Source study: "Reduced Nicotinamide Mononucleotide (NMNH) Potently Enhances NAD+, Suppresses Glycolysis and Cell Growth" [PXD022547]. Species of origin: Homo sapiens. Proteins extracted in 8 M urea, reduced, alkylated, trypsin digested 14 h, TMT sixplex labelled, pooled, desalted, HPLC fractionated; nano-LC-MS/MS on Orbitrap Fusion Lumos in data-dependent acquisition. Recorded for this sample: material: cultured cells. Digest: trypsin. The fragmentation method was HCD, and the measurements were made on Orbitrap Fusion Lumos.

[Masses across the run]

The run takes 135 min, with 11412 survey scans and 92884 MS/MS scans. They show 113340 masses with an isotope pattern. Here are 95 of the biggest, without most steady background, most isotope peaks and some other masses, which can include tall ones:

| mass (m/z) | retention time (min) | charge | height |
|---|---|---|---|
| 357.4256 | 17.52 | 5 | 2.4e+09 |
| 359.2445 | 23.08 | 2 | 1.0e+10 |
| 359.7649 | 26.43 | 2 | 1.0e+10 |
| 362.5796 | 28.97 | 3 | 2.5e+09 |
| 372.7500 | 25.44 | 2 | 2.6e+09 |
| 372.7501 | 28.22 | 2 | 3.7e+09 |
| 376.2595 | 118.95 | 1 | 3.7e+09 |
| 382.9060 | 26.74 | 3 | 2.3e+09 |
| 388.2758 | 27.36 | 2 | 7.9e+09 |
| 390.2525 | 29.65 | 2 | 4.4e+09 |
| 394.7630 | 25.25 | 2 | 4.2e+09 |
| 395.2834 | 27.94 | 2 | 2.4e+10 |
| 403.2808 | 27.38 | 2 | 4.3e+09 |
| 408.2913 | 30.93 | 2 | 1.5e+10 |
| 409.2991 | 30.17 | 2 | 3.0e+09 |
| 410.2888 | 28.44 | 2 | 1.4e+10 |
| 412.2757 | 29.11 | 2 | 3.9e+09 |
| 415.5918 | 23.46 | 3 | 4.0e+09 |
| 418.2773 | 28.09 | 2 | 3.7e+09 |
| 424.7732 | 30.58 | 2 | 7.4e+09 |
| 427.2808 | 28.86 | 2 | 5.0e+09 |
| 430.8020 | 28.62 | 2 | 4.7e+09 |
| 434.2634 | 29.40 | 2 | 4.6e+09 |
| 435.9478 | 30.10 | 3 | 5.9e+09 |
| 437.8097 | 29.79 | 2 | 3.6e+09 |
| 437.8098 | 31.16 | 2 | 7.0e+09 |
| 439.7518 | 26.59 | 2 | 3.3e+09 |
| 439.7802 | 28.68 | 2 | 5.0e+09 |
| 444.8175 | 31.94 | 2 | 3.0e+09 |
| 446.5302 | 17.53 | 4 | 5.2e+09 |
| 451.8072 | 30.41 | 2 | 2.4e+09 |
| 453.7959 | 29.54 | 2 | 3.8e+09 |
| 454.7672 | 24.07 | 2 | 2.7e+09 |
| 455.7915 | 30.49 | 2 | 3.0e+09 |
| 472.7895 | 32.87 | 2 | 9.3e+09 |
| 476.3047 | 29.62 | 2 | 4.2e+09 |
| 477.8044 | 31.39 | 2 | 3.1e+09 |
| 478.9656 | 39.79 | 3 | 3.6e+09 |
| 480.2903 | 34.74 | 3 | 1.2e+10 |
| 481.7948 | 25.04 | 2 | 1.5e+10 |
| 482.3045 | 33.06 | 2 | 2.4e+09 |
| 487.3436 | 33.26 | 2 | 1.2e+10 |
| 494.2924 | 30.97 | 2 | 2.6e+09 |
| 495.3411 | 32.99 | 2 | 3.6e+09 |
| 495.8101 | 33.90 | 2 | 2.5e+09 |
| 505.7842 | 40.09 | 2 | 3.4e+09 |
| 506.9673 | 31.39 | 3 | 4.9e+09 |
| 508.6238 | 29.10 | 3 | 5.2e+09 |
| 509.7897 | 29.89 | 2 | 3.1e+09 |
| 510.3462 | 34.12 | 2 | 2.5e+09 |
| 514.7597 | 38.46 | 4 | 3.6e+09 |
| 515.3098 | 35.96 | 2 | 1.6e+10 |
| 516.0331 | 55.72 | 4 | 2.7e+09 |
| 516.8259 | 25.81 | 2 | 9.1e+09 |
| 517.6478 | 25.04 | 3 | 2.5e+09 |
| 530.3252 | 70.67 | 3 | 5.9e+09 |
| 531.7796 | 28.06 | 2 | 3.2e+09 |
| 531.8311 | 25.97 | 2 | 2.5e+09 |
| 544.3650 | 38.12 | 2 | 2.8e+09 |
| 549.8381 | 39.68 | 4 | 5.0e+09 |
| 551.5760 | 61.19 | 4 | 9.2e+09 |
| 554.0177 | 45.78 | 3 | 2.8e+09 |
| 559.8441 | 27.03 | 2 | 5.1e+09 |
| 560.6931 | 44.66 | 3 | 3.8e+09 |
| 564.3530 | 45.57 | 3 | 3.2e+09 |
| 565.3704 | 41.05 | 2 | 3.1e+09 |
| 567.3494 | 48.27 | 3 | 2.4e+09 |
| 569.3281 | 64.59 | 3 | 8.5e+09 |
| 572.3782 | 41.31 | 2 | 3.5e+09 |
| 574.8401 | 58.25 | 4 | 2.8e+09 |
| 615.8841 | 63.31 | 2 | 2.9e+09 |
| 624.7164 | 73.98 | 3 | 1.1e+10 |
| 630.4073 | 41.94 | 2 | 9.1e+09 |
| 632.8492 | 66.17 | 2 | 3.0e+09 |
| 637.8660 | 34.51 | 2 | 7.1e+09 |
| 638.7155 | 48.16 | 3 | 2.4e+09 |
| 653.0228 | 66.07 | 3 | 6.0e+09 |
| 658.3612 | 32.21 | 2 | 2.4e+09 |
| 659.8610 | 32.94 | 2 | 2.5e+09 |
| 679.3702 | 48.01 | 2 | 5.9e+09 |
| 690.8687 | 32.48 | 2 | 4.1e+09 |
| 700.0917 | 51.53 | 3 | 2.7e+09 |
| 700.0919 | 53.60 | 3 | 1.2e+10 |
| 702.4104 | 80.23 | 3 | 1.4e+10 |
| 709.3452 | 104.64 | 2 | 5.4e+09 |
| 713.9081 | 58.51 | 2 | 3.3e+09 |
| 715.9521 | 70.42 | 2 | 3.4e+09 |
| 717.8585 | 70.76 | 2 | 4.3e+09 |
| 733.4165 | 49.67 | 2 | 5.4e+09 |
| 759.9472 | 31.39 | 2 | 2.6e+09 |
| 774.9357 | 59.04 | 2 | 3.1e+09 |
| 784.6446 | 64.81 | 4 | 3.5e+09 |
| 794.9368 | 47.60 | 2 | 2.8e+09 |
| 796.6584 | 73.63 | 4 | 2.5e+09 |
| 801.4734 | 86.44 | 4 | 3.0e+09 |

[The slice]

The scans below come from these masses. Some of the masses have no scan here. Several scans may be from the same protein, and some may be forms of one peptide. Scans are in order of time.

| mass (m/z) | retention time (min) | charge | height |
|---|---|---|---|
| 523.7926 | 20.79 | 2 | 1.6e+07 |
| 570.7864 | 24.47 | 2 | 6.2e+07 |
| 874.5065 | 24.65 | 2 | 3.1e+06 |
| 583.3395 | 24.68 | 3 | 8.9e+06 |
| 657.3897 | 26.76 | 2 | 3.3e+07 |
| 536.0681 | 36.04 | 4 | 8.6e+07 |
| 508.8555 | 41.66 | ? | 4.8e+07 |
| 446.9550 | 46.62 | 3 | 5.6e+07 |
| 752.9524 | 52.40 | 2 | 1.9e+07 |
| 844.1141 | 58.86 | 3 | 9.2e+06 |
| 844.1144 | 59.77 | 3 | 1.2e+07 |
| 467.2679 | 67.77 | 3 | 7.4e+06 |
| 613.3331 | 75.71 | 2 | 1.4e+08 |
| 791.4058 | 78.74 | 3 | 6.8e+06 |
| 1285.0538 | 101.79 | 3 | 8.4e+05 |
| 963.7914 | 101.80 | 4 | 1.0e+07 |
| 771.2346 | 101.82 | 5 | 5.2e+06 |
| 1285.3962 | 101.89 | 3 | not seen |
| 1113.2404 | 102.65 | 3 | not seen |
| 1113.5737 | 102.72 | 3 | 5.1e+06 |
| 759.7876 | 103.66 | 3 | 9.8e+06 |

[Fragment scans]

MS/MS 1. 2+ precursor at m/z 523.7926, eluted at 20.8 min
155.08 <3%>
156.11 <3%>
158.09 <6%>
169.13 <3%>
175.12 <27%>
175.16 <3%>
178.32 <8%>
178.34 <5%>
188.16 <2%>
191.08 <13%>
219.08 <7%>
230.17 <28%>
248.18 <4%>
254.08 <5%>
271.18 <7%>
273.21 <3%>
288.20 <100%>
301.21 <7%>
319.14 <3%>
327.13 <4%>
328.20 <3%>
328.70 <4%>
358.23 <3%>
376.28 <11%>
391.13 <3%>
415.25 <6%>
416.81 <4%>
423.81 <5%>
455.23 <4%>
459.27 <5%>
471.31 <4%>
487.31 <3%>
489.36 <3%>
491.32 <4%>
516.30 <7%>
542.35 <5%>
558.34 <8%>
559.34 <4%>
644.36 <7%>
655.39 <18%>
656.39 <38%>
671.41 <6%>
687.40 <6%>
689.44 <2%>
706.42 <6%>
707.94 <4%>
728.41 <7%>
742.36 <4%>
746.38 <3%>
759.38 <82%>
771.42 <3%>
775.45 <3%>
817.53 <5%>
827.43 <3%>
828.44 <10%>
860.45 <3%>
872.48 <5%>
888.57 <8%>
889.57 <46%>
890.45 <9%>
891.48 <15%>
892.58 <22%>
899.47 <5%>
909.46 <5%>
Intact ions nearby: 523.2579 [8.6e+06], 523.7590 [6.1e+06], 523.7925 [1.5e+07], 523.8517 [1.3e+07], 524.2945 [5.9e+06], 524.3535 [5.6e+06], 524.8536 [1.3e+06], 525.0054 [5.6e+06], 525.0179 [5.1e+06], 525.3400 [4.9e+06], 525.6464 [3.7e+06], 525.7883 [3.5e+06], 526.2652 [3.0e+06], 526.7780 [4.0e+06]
Top candidate: [TMT6plex]-ANTQDLR - 0.99
Explained peaks:
y2	288.20
b5	759.38
intact tag	230.17
y1	175.12
b4	644.36
b3	516.30
y2-NH3	271.18
b1	301.21
b2	415.25
y1-NH3	158.09
b5-NH3	742.36
y6	746.38
a1	273.21

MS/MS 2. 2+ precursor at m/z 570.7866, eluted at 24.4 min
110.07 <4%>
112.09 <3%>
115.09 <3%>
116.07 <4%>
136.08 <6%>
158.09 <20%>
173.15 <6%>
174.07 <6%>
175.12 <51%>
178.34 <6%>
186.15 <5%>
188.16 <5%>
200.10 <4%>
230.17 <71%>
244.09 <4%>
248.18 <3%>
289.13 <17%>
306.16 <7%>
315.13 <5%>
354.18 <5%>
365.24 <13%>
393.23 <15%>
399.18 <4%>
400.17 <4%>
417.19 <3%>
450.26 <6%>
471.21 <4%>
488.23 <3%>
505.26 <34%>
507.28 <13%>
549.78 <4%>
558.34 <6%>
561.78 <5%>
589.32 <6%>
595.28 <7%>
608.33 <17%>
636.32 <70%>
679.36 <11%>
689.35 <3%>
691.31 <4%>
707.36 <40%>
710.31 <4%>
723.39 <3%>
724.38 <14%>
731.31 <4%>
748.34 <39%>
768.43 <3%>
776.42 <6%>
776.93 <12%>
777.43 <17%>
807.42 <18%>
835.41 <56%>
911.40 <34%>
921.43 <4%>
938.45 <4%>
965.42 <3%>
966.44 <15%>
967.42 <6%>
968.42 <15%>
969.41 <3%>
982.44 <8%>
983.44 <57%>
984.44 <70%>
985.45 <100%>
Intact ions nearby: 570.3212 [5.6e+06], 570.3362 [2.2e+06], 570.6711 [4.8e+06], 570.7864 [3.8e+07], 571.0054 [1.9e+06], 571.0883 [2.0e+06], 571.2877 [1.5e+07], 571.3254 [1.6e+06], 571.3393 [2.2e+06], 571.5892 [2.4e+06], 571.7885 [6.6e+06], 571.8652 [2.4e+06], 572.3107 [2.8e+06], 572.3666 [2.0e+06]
Top candidate: [TMT6plex]-YGGEAQMR - 0.99
Explained peaks:
intact tag	230.17
b4	636.32
b6	835.41
y1	175.12
b5	707.36
y7	748.34
y4	505.26
y1-NH3	158.09
a6	807.42
y2-NH3	289.13
a4	608.33
b1	393.23
b3	507.28
a1	365.24
a5	679.36
y2	306.16
b2	450.26
imm. Y	136.08
internal GGEA	315.13
prec-H2O++	561.78
y7-NH3	731.31
internal AQ	200.10
internal GGE	244.09
y6	691.31
y4-NH3	488.23
y3-NH3	417.19
imm. R-NH3	112.09
b5-H2O	689.35

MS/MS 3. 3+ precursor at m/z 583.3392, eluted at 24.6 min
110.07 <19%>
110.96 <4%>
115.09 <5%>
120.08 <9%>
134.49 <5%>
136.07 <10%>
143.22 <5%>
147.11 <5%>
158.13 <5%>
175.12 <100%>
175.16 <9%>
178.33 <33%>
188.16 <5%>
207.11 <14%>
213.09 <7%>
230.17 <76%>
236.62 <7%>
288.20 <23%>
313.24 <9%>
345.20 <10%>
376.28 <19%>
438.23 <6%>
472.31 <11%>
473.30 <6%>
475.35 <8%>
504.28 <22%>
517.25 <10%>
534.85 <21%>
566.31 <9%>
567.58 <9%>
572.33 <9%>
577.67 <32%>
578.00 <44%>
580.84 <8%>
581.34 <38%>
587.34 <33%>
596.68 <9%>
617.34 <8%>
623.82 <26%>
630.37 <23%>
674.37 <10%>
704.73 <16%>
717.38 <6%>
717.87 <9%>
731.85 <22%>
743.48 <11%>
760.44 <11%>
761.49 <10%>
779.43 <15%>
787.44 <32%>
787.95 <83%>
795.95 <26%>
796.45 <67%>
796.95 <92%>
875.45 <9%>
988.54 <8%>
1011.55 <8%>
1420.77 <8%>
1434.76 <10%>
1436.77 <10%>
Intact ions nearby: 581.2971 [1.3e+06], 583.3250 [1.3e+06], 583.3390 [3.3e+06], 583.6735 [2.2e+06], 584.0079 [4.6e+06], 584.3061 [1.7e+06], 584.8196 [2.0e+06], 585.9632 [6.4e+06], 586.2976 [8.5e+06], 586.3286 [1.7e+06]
Top candidate: NK[TMT6plex]DSNSIIK[TMT6plex]DR - 0.95
Explained peaks:
y1	175.12
prec-NH3+++ iso1	578.00
y8++	581.34
b3	587.34
prec-NH3+++	577.67
b10++	787.44
y3-NH3	630.37
y4-NH3	743.48
b2	472.31
b4	674.37
b6	875.45
y8-H2O++	572.33
b7	988.54
b6++	438.23

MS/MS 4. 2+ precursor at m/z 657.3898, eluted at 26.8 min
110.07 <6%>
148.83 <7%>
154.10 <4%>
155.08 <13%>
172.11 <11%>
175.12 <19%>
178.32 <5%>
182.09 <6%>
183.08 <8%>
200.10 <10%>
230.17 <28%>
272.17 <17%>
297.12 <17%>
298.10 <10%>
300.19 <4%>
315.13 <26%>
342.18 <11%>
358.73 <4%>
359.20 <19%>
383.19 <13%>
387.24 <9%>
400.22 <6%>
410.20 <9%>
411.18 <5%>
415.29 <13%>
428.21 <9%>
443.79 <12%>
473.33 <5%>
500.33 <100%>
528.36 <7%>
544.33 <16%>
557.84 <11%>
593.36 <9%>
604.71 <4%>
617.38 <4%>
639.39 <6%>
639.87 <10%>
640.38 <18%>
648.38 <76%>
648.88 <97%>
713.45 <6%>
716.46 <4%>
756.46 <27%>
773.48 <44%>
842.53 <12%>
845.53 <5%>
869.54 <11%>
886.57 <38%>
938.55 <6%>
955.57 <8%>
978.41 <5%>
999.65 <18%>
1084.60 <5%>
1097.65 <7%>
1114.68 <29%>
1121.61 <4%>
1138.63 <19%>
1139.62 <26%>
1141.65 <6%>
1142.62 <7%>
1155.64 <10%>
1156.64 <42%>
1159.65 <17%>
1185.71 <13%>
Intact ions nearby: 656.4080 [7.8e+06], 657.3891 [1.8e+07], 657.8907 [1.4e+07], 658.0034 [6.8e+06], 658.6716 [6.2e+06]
Top candidate: QADIIGK[TMT6plex]PSR - 0.99
Explained peaks:
y7++	500.33
prec-NH3++	648.88
prec-H2O++	648.38
y5	773.48
y6	886.57
y8	1114.68
intact tag	230.17
y5-NH3	756.46
b3	315.13
y1	175.12
y3	359.20
y7	999.65
b3-H2O	297.12
y9	1185.71
internal GK[TMT6plex]	415.29
y6++	443.79
y8++	557.84
y3-NH3	342.18
y6-NH3	869.54
a2	172.11
b3-NH3	298.10
b2	200.10
b4	428.21
y5++	387.24
y9++	593.36
b4-H2O	410.20
b7	955.57
b2-NH3	183.08
y8-NH3	1097.65
a4	400.22
b7-NH3	938.55
b2-H2O	182.09
b4-NH3	411.18
y4	716.46

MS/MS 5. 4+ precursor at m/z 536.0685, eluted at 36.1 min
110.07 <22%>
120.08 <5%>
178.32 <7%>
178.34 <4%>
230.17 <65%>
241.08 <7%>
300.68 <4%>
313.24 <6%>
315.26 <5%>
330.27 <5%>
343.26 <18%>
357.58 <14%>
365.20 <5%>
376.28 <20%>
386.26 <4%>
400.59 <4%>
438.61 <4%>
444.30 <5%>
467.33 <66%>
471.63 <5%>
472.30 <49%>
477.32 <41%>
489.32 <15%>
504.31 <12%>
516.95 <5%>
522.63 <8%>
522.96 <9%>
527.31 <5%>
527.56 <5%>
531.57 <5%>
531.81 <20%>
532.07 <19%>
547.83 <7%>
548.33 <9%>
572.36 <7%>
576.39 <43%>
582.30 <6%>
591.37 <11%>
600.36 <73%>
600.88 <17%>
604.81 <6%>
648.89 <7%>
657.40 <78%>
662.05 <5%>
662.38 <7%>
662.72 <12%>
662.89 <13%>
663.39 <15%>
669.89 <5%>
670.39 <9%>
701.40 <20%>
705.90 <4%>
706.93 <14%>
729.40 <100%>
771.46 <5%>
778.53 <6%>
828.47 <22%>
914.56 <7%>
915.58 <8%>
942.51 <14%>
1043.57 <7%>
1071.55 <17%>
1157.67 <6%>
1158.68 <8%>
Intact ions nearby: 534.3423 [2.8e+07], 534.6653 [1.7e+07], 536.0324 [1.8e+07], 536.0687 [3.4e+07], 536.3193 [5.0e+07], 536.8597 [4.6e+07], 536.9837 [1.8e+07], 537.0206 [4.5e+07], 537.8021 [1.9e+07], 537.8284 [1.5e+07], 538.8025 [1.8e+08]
Top candidate: [TMT6plex]-LEQEVNEHK[TMT6plex]VTK[TMT6plex] - 0.99
Explained peaks:
b4	729.40
y7++	657.40
b3	600.36
y4++	467.33
intact tag	230.17
b2	472.30
y3	576.39
y2	477.32
b5	828.47
imm. H	110.07
y1	376.28
prec-NH3++++	531.81
a4	701.40
prec-NH3++++ iso1	532.07
b1	343.26
b7	1071.55
y8++	706.93
y5+++	357.58
b6	942.51
y6-H2O++	591.37
b9+++ iso1	522.96
b9+++	522.63
y7-NH3++	648.89
a3	572.36
b8++	604.81
y9++	771.46
prec-H2O++++	531.57
a2	444.30
a1	315.26
y8+++	471.63
y7+++	438.61
y6+++	400.59

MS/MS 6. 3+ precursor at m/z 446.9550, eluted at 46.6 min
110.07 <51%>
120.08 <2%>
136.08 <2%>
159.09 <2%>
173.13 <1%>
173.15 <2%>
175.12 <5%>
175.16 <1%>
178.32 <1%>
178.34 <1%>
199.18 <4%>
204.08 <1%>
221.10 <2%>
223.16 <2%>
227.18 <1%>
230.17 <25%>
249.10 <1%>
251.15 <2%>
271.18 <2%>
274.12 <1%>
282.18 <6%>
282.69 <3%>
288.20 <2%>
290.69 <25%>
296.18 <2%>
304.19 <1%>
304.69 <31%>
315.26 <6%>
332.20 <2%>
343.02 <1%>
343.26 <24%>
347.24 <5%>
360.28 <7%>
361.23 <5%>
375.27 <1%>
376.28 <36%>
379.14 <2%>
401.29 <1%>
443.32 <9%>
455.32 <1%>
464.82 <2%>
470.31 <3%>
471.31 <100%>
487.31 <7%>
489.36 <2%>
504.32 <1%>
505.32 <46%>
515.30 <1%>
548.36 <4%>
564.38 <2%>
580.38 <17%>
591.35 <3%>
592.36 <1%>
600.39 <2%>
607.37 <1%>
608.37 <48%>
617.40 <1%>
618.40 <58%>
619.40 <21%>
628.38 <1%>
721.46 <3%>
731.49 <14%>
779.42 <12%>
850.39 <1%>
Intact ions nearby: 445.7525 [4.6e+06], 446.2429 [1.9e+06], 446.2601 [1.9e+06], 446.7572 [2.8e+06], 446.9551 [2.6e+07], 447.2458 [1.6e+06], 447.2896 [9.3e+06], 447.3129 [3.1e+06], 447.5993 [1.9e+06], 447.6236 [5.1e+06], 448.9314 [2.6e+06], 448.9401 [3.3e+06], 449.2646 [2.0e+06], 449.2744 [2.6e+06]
Top candidate: [TMT6plex]-LQHLLEK[TMT6plex] - 0.99
Explained peaks:
b2	471.31
y3	618.40
imm. H	110.07
b3	608.37
y2	505.32
y1	376.28
b3++	304.69
intact tag	230.17
b1	343.26
a3	580.38
y4	731.49
a2	443.32
y2-H2O	487.31
a1	315.26
b4++	361.23
internal LL-CO	199.18
b4	721.46
b3-NH3	591.35
b3-NH3++	296.18
internal HL-CO	223.16
internal HL	251.15
y3-H2O	600.39
internal LL	227.18

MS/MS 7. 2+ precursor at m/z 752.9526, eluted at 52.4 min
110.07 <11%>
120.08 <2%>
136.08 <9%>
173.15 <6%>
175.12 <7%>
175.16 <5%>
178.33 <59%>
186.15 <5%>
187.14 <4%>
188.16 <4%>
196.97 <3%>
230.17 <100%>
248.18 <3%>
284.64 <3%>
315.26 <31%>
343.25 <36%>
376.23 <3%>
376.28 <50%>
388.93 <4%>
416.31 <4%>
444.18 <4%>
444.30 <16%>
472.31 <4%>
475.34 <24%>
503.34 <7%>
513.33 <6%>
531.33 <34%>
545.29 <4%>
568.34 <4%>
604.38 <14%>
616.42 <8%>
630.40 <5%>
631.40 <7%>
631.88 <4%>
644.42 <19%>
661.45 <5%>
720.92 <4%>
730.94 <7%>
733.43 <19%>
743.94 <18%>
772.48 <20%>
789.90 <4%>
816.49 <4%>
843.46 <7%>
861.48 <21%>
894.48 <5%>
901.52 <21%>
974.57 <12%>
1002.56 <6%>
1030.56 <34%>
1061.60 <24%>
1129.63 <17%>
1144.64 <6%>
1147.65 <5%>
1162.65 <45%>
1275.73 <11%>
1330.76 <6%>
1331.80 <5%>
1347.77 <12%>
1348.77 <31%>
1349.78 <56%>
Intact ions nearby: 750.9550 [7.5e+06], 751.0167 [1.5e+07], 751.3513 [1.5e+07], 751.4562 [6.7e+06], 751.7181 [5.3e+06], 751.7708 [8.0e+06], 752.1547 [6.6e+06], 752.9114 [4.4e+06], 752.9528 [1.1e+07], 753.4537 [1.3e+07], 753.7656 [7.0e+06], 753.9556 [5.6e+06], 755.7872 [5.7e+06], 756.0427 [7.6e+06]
Top candidate: [TMT6plex]-ITSLQEEVK[TMT6plex] - 0.99
Explained peaks:
intact tag	230.17
y1	376.28
y8	1162.65
b1	343.25
b3	531.33
b7	1030.56
a1	315.26
y7	1061.60
y2	475.34
b6	901.52
y5	861.48
b5	772.48
y4	733.43
b4	644.42
prec-H2O++	743.94
b8	1129.63
b2	444.30
y3	604.38
y6	974.57
a3	503.34
a7	1002.56
y8-H2O	1144.64
b3-H2O	513.33
a2	416.31

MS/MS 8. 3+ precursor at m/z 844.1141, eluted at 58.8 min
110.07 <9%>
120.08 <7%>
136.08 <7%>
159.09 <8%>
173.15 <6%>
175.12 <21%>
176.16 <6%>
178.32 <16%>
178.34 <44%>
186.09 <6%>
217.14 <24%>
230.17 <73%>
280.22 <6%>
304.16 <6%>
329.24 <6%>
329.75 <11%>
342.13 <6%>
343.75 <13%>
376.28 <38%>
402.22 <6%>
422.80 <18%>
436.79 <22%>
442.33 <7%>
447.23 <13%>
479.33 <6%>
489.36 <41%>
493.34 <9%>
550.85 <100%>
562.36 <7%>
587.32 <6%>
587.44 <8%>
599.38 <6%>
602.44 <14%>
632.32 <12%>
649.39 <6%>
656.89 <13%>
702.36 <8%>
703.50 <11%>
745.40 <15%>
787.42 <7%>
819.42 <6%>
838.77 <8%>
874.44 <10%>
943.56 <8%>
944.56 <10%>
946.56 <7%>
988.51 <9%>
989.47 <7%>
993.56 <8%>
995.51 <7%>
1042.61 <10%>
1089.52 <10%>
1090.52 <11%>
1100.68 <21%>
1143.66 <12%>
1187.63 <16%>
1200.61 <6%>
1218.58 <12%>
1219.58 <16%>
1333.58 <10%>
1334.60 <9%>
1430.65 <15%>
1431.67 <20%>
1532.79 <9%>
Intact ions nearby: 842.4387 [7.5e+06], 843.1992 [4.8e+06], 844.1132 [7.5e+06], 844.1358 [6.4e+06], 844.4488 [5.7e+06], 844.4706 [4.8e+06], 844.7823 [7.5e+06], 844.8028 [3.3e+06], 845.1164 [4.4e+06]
Top candidate: [TMT6plex]-K[TMT6plex]VWLDPN[Deamidated]ETNEIANANSR - 0.95
Explained peaks:
b5++	550.85
intact tag	230.17
b3++	436.79
y1	175.12
b5	1100.68
y11 iso1	1219.58
y13	1430.65
y7	745.40
y4	447.23
b2++	343.75
b7++	656.89
y11	1218.58
y6	632.32
y10 iso1	1090.52
y8	874.44
y10	1089.52
y12	1333.58
b4++	493.34
imm. W	159.09
b1	587.44
b6++	599.38

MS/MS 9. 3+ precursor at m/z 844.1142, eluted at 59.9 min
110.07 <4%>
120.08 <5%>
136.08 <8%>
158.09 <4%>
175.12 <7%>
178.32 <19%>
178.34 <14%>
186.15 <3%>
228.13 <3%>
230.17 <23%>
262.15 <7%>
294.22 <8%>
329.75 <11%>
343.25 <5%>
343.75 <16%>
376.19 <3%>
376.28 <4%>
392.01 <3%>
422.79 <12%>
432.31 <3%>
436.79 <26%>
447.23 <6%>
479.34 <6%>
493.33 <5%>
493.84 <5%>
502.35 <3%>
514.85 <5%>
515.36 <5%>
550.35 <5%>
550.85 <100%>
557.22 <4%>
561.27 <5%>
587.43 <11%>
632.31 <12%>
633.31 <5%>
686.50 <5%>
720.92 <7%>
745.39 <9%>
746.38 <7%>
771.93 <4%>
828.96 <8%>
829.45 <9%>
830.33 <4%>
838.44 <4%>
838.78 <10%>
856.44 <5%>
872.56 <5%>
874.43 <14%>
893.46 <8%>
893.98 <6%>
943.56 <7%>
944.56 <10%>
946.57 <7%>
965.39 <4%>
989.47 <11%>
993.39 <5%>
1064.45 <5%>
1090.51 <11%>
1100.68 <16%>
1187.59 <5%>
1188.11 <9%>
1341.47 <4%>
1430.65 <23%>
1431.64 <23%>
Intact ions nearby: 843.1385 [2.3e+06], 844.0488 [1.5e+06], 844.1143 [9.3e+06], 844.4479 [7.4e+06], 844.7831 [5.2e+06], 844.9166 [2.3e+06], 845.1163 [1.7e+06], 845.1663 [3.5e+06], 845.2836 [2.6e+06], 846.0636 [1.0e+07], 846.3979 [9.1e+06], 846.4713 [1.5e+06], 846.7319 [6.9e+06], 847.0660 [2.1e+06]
Same precursor as scan 8. A modification may sit on another residue here, which would move the fragments between the two sites. The peaks in common include that scan's b5, b5++, y1, y4, y6, y7, y8 and y13.
Top candidate: [TMT6plex]-K[TMT6plex]VWLDPNETN[Deamidated]EIANANSR - 0.99
Explained peaks:
b5++	550.85
b3++	436.79
intact tag	230.17
y13 iso1	1431.64
y13	1430.65
b5	1100.68
b2++	343.75
y8	874.43
y6	632.31
y9	989.47
b1	587.43
y10	1090.51
y7	745.39
b10++ iso1	829.45
b10++	828.96
b1++	294.22
b8++	720.92
y1	175.12
y2	262.15
y4	447.23
b4++	493.33
y5	561.27
b3	872.56
y8-H2O	856.44
b2	686.50
y1-NH3	158.09
prec-NH3+++	838.44
internal PNETN[Deamidated]	557.22

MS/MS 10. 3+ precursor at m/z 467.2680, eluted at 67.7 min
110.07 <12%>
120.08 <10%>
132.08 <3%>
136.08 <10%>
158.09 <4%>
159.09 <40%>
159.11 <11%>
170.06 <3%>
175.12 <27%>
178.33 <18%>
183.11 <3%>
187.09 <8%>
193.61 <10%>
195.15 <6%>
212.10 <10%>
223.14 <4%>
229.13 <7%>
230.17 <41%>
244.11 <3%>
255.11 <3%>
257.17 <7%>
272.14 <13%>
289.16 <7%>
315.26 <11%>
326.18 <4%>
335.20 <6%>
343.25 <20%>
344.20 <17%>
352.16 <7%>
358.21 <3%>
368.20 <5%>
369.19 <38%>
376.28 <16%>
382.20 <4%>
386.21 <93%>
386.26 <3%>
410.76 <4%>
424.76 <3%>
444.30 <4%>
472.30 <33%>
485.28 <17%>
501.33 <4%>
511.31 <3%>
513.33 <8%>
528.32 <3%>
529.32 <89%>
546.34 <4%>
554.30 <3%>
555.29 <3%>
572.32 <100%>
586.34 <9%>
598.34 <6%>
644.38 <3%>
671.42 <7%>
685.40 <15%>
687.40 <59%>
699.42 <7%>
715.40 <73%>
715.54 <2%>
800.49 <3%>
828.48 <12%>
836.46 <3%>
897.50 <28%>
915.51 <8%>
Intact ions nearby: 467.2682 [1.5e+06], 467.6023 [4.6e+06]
Top candidate: [TMT6plex]-IEGWLSVPNR - 0.99
Explained peaks:
y5	572.32
y3	386.21
b3	529.32
b4	715.40
a4	687.40
intact tag	230.17
imm. W	159.09
y3-NH3	369.19
b2	472.30
b6-H2O	897.50
y1	175.12
b1	343.25
y4	485.28
y6	685.40
y2-NH3	272.14
b5	828.48
a1	315.26
y3++	193.61
internal PN	212.10
b6	915.51
y2	289.16
y3-H2O	368.20
a2	444.30
a3	501.33
y1-NH3	158.09
internal GW	244.11
y5-NH3	555.29
b3-H2O	511.31
a5	800.49
y5-H2O	554.30

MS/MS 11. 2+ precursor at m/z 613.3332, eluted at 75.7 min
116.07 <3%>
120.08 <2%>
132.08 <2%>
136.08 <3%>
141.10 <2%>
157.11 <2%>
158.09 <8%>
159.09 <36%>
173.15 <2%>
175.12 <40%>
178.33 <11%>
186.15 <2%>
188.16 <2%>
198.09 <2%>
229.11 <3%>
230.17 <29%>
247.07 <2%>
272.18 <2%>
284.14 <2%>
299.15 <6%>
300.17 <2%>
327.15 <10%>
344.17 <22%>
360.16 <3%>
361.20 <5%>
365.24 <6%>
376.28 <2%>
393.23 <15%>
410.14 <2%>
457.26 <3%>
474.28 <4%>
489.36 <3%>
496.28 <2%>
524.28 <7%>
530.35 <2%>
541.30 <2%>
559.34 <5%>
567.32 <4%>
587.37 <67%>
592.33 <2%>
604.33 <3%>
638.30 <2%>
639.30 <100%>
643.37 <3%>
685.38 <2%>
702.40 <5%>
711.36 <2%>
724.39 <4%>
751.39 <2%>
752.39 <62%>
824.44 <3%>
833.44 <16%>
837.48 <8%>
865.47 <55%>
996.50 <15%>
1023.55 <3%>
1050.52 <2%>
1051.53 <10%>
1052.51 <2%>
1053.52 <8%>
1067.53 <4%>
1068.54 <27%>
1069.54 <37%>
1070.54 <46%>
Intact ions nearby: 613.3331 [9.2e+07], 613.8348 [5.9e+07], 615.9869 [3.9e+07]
Top candidate: [TMT6plex]-YMDLLWR - 0.99
Explained peaks:
b3	639.30
y4	587.37
b4	752.39
b5	865.47
y1	175.12
imm. W	159.09
intact tag	230.17
y2-NH3	344.17
y6	833.44
b1	393.23
a5	837.48
y1-NH3	158.09
b2	524.28
a1	365.24
y5	702.40
y2	361.20
a4	724.39
y3	474.28
y3-NH3	457.26
prec-H2O++	604.33
internal MDL	360.16
imm. Y	136.08
internal LW	300.17
y5-NH3	685.38
a2	496.28
internal LW-CO	272.18
internal MD	247.07
y1-H2O	157.11

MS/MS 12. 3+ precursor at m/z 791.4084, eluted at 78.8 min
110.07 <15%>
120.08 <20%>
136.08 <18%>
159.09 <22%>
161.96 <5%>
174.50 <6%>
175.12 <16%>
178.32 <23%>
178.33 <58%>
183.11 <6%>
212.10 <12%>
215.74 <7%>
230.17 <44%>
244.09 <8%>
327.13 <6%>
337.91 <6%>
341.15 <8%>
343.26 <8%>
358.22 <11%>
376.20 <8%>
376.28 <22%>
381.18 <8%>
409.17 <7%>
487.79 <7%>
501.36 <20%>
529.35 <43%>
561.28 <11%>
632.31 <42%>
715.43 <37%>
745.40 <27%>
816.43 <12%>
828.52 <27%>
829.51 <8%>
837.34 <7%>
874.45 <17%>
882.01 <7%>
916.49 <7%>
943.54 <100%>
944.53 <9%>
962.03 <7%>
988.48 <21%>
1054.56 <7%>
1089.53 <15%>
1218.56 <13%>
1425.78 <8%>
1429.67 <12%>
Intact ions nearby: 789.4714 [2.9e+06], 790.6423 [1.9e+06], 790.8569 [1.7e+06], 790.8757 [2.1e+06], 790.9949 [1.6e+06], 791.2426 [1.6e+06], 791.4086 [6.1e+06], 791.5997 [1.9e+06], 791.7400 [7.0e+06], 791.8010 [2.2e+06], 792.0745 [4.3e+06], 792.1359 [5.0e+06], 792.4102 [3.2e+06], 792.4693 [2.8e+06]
Relative to scan 8, this peptide measures about 158.12 Da lighter. Recurring here: scan 8's y1, y6, y7, y8, y10 and y11.
Top candidate: [TMT6plex]-K[Lactyl]VWLDPNETNEIANANSR - 0.75
Explained peaks:
b5	943.54
intact tag	230.17
b2	529.35
y6	632.31
b3	715.43
y7	745.40
b4	828.52
imm. W	159.09
y9	988.48
a2	501.36
y8	874.45
y1	175.12
y10	1089.53
y11	1218.56
internal PN	212.10
y13	1429.67
b3++	358.22
y5	561.28
internal PNE	341.15
internal NE	244.09
y3	376.20
internal DPN	327.13

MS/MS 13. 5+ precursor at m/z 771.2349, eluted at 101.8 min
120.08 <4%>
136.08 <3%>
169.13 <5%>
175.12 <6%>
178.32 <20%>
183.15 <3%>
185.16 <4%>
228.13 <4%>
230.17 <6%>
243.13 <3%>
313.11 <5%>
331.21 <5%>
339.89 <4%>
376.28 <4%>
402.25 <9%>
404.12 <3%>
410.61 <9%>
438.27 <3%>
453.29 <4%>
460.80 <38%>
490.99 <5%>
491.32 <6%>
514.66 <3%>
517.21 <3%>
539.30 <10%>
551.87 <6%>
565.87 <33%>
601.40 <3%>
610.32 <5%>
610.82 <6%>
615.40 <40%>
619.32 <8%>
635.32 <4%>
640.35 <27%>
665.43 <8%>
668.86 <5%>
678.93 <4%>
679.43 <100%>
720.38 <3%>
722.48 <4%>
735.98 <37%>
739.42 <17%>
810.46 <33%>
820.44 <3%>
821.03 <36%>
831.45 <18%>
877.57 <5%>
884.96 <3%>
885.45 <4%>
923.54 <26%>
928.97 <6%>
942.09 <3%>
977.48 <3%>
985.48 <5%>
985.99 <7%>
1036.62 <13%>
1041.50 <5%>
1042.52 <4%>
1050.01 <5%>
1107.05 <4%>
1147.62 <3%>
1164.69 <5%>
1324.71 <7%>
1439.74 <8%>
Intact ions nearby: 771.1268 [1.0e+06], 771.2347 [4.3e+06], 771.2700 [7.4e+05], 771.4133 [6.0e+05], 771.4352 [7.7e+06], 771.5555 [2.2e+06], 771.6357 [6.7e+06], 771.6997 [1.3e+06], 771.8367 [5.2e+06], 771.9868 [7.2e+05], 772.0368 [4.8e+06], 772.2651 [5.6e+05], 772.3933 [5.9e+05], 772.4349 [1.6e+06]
Top candidate: [TMT6plex]-SVFK[TMT6plex]PIVQIAVIENSESLDC[Carbamidomethyl]QLLAVTHAGVR - 0.99
Explained peaks:
b8++	679.43
b7++	615.40
b4++	460.80
b9++	735.98
b11++	821.03
y8	810.46
b6++	565.87
y6	640.35
y9	923.54
y7	739.42
y10	1036.62
y5	539.30
y4	402.25
y17+++	619.32
y13	1439.74
y12	1324.71
y18++ iso1	985.99
intact tag	230.17
y1	175.12
y3	331.21
b12++	877.57
y11	1164.69
y18++	985.48
y19-NH3++	1041.50
y19++	1050.01
y16++ iso1	885.45
imm. F	120.08
internal VQ	228.13
internal PIVQ	438.27
internal DC[Carbamidomethyl]Q	404.12
b13++	942.09
y13++	720.38
internal IE	243.13
internal LDC[Carbamidomethyl]Q	517.21
y16++	884.96
y15++	820.44

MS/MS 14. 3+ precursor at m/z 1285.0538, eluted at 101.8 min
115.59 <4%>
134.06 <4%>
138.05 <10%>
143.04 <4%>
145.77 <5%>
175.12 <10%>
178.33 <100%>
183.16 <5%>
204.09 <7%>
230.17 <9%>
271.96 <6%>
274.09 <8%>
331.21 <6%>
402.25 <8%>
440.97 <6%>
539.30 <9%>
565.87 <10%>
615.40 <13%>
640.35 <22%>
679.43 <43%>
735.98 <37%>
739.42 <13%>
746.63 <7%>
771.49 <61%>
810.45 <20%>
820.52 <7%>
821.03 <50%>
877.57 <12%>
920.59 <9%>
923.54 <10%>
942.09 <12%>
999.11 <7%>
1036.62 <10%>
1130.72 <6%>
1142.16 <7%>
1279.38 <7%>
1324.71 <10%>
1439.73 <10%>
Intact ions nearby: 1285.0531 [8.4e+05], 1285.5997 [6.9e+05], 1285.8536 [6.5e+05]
Top candidate: [TMT6plex]-SVFK[TMT6plex]PIVQIAVIENSESLDC[Carbamidomethyl]QLLAVTHAGVR picked at isotope +1 - 0.99
Explained peaks:
b10++	771.49
b11++	821.03
b8++	679.43
b9++	735.98
y6	640.35
y8	810.45
y7	739.42
b7++	615.40
b13++	942.09
b12++	877.57
y12	1324.71
y9	923.54
y13	1439.73
y10	1036.62
b6++	565.87
y1	175.12
b4	920.59
intact tag	230.17
y5	539.30
y4	402.25
b14++	999.11
b17-NH3++	1142.16
b6	1130.72
y3	331.21

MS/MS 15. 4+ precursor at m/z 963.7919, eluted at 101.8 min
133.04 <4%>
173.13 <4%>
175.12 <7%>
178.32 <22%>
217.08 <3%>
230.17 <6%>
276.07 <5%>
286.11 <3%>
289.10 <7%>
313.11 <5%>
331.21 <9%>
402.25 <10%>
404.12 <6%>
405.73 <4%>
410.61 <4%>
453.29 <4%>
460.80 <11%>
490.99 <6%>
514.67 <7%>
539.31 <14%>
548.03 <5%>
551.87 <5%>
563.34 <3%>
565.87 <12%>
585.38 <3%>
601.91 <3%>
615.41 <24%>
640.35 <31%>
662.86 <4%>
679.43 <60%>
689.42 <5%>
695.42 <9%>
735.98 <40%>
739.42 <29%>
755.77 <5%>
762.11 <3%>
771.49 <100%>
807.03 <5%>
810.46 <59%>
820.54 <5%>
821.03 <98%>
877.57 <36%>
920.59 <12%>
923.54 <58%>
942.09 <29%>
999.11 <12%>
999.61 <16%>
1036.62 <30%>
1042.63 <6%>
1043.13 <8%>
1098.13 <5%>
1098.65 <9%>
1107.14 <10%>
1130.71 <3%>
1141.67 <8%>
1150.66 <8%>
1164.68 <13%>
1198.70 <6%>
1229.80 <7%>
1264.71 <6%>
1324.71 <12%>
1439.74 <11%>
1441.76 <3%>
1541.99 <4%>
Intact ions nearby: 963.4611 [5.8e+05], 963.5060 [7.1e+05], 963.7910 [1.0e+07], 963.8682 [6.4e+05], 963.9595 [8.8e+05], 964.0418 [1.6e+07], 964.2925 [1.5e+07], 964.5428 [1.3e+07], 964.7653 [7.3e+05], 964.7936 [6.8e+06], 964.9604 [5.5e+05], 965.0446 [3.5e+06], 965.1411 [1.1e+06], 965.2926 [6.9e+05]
The same neutral mass as scan 13, at another charge and at about the same time. The peaks in common include that scan's y6, y7, y8, y9, y10, y11, y12 and y13.
Top candidate: [TMT6plex]-SVFK[TMT6plex]PIVQIAVIENSESLDC[Carbamidomethyl]QLLAVTHAGVR - 0.99
Explained peaks:
b10++	771.49
b11++	821.03
b8++	679.43
y8	810.46
y9	923.54
b9++	735.98
b12++	877.57
y6	640.35
y10	1036.62
y7	739.42
b13++	942.09
b7++	615.41
b14++ iso1	999.61
y5	539.31
y11	1164.68
b6++	565.87
b4	920.59
b14++	999.11
y12	1324.71
b4++	460.80
y13	1439.74
b16++	1107.14
y4	402.25
y3	331.21
b16-NH3++	1098.65
b17++	1150.66
b15++ iso1	1043.13
b17-H2O++	1141.67
internal C[Carbamidomethyl]Q	289.10
b7	1229.80
y1	175.12
intact tag	230.17
internal DC[Carbamidomethyl]Q	404.12
b18-NH3++	1198.70
b19++	1264.71
b15++	1042.63
internal DC[Carbamidomethyl]	276.07
b16-H2O++	1098.13
y8++	405.73
y12++	662.86
imm. C(cam)	133.04
b10	1541.99
b3	563.34
internal SE	217.08

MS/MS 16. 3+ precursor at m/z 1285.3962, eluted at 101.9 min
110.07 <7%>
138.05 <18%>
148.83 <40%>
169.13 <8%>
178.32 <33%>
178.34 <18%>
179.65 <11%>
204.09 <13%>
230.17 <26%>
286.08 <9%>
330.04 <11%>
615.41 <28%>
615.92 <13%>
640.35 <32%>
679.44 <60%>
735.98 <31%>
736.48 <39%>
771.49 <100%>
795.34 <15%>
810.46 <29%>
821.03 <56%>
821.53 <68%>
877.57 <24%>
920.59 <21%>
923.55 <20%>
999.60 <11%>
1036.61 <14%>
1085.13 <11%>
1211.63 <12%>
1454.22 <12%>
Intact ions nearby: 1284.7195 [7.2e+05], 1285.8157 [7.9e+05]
Top candidate: [TMT6plex]-SVFK[TMT6plex]PIVQIAVIENSESLDC[Carbamidomethyl]QLLAVTHAGVR picked at isotope +2 - 0.80 or [TMT6plex]-SVFK[TMT6plex]PIVQIAVIEN[Deamidated]SESLDC[Carbamidomethyl]QLLAVTHAGVR picked at isotope +1 - 0.10
The 1 Da shift has two readings: isotope or deamidation.
Explained peaks under the best match:
b10++	771.49
b11++ iso1	821.53
b8++	679.44
b11++	821.03
b9++ iso1	736.48
y6	640.35
b9++	735.98
y8	810.46
b7++	615.41
intact tag	230.17
b12++	877.57
b4	920.59
y9	923.55
imm. H	110.07

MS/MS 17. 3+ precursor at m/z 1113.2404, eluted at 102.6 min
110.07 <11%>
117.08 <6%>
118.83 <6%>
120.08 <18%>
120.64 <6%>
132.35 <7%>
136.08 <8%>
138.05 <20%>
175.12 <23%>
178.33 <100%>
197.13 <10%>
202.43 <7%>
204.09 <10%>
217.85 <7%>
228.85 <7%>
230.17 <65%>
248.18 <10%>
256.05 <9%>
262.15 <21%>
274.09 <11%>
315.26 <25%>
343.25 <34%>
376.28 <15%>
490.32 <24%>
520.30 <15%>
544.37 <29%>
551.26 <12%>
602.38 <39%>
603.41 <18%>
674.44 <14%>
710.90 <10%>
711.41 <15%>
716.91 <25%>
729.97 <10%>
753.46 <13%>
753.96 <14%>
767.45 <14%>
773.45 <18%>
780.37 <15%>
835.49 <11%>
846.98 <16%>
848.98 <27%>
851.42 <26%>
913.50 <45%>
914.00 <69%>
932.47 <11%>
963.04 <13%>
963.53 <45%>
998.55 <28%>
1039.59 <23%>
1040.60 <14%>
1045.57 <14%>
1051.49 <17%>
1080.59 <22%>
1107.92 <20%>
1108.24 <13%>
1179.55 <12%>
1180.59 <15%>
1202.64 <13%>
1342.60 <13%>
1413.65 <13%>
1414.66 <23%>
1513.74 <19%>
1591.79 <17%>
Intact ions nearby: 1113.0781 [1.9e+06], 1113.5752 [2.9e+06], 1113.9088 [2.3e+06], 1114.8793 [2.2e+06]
Top candidate: [TMT6plex]-IFLAGK[TMT6plex]DGC[Carbamidomethyl]LYEVAYQAEAGWFSQR - 0.99
Explained peaks:
b12++ iso1	914.00
intact tag	230.17
b12++	913.50
b7++	602.38
b1	343.25
b14++	998.55
b11++	848.98
y7	851.42
a1	315.26
b2	490.32
y1	175.12
imm. F	120.08
b3	603.41
y9	1051.49
y6	780.37
b4	674.44
b10++	767.45
b13++	963.04
y11	1342.60
y12	1413.65
y10	1179.55
b9++	710.90
imm. Y	136.08

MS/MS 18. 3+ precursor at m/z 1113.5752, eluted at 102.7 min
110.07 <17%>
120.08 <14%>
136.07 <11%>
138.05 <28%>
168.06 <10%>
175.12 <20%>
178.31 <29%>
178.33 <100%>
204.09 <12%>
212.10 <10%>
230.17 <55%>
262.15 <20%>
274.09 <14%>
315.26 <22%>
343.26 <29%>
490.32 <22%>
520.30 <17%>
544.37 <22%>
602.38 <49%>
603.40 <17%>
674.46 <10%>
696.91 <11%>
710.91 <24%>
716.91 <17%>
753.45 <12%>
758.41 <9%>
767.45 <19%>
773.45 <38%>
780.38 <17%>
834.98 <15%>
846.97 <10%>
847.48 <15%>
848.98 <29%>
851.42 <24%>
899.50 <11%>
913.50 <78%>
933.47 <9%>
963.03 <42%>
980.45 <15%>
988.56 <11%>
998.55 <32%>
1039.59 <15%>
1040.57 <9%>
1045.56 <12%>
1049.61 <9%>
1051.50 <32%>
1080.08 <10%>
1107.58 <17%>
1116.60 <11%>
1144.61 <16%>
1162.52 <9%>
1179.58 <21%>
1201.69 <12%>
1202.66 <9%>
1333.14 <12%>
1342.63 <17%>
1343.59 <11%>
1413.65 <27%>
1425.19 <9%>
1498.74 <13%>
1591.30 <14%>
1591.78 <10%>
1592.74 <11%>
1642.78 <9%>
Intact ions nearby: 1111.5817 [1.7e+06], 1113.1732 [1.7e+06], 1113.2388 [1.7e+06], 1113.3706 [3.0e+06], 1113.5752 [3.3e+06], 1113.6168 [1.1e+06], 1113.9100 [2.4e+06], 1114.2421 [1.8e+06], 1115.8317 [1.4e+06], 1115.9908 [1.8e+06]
Top candidate: [TMT6plex]-IFLAGK[TMT6plex]DGC[Carbamidomethyl]LYEVAYQAEAGWFSQR picked at isotope +1 - 0.99
Explained peaks:
b12++	913.50
intact tag	230.17
b7++	602.38
b13++	963.03
y9	1051.50
b14++	998.55
b11++	848.98
b1	343.26
y12	1413.65
y7	851.42
b9++	710.91
b2	490.32
a1	315.26
y1	175.12
b10++	767.45
prec-NH3+++	1107.58
b3	603.40
y6	780.38
y11	1342.63
y8	980.45
imm. F	120.08
imm. Y	136.07
b15++	1080.08
b4	674.46
y10-NH3	1162.52

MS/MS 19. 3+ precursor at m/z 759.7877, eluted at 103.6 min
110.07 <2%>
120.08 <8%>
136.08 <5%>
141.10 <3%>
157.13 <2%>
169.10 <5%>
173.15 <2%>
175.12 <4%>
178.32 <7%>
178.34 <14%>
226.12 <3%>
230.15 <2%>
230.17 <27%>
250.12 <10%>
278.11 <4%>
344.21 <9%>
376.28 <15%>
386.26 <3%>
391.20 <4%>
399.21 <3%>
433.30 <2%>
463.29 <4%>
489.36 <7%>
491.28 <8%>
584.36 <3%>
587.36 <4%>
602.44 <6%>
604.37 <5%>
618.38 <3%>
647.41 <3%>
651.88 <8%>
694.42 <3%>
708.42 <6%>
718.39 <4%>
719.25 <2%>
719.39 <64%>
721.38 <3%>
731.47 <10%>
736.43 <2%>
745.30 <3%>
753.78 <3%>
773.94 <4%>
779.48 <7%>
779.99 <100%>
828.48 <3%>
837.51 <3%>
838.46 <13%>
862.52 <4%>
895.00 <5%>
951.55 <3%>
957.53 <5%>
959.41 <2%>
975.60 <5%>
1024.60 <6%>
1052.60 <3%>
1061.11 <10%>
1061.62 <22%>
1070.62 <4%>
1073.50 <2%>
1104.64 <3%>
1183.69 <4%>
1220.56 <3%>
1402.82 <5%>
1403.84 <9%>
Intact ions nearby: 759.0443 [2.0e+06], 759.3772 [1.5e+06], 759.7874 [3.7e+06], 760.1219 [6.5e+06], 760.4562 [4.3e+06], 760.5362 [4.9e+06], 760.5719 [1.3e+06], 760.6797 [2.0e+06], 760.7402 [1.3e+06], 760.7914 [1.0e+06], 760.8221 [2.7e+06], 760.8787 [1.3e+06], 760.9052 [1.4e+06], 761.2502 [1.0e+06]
Top candidate: [TMT6plex]-NFLDPK[TMT6plex]ELMELLK[TMT6plex] - 0.99
Explained peaks:
y9++	779.99
b4	719.39
intact tag	230.17
y1	376.28
b10++	838.46
b1	344.21
imm. F	120.08
b2	491.28
b7++	651.88
y2	489.36
y3	602.44
b8++	708.42
b3	604.37
y6	975.60
internal PK[TMT6plex]ELME	957.53
b11++	895.00
y5	862.52
b9++	773.94
b6++	587.36
b12++	951.55
internal PK[TMT6plex]ELM	828.48
prec-H2O+++	753.78
internal PK[TMT6plex]E	584.36
y10++	837.51

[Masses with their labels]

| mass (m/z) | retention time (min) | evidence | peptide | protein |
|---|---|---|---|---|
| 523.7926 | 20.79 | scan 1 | [TMT6plex]-ANTQDLR | ROCK1 |
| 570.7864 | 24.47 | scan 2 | [TMT6plex]-YGGEAQMR | NUP155 |
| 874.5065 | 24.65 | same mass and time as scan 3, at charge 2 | NK[TMT6plex]DSNSIIK[TMT6plex]DR | HELLS |
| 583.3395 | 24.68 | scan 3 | NK[TMT6plex]DSNSIIK[TMT6plex]DR | HELLS |
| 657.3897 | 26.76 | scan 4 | QADIIGK[TMT6plex]PSR | PGP |
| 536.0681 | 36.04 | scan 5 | [TMT6plex]-LEQEVNEHK[TMT6plex]VTK[TMT6plex] | ROCK1 |
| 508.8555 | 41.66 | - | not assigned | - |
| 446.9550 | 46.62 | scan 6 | [TMT6plex]-LQHLLEK[TMT6plex] | HELLS |
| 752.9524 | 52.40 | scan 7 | [TMT6plex]-ITSLQEEVK[TMT6plex] | ROCK1 |
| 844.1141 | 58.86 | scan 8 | [TMT6plex]-K[TMT6plex]VWLDPN[Deamidated]ETNEIANANSR | RPL19 |
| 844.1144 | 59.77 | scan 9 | [TMT6plex]-K[TMT6plex]VWLDPNETN[Deamidated]EIANANSR | RPL19 |
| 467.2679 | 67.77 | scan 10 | [TMT6plex]-IEGWLSVPNR | ROCK1 |
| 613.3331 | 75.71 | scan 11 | [TMT6plex]-YMDLLWR | NUP155 |
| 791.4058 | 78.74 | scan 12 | [TMT6plex]-K[Lactyl]VWLDPNETNEIANANSR (uncertain) | RPL19, if the peptide is right |
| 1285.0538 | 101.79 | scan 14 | [TMT6plex]-SVFK[TMT6plex]PIVQIAVIENSESLDC[Carbamidomethyl]QLLAVTHAGVR picked at isotope +1 | NUP155 |
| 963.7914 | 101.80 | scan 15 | [TMT6plex]-SVFK[TMT6plex]PIVQIAVIENSESLDC[Carbamidomethyl]QLLAVTHAGVR | NUP155 |
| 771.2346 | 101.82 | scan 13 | [TMT6plex]-SVFK[TMT6plex]PIVQIAVIENSESLDC[Carbamidomethyl]QLLAVTHAGVR | NUP155 |
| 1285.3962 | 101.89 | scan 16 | [TMT6plex]-SVFK[TMT6plex]PIVQIAVIENSESLDC[Carbamidomethyl]QLLAVTHAGVR picked at isotope +2 (uncertain) | NUP155 |
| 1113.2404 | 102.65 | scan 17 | [TMT6plex]-IFLAGK[TMT6plex]DGC[Carbamidomethyl]LYEVAYQAEAGWFSQR | NUP155 |
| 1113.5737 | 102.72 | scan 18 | [TMT6plex]-IFLAGK[TMT6plex]DGC[Carbamidomethyl]LYEVAYQAEAGWFSQR picked at isotope +1 | NUP155 |
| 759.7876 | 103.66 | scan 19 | [TMT6plex]-NFLDPK[TMT6plex]ELMELLK[TMT6plex] | HELLS |

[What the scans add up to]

- Scans 1, 5, 7 and 10: 4 peptides of Rho-associated protein kinase 1 (ROCK1, Q13464). These scans cover residues 631-639, 684-695, 1022-1028 and 1121-1130 of its 1354 residues.
- Scans 2, 11, 13, 14, 15, 16, 17 and 18: 4 peptides of Nuclear pore complex protein Nup155 (NUP155, O75694). These scans cover residues 226-250, 337-367, 576-583 and 1077-1083 of its 1391 residues.
- Scans 3, 6 and 19: 3 peptides of Lymphoid-specific helicase (HELLS, Q9NRZ9). These scans cover residues 68-74, 176-186 and 764-776 of its 838 residues.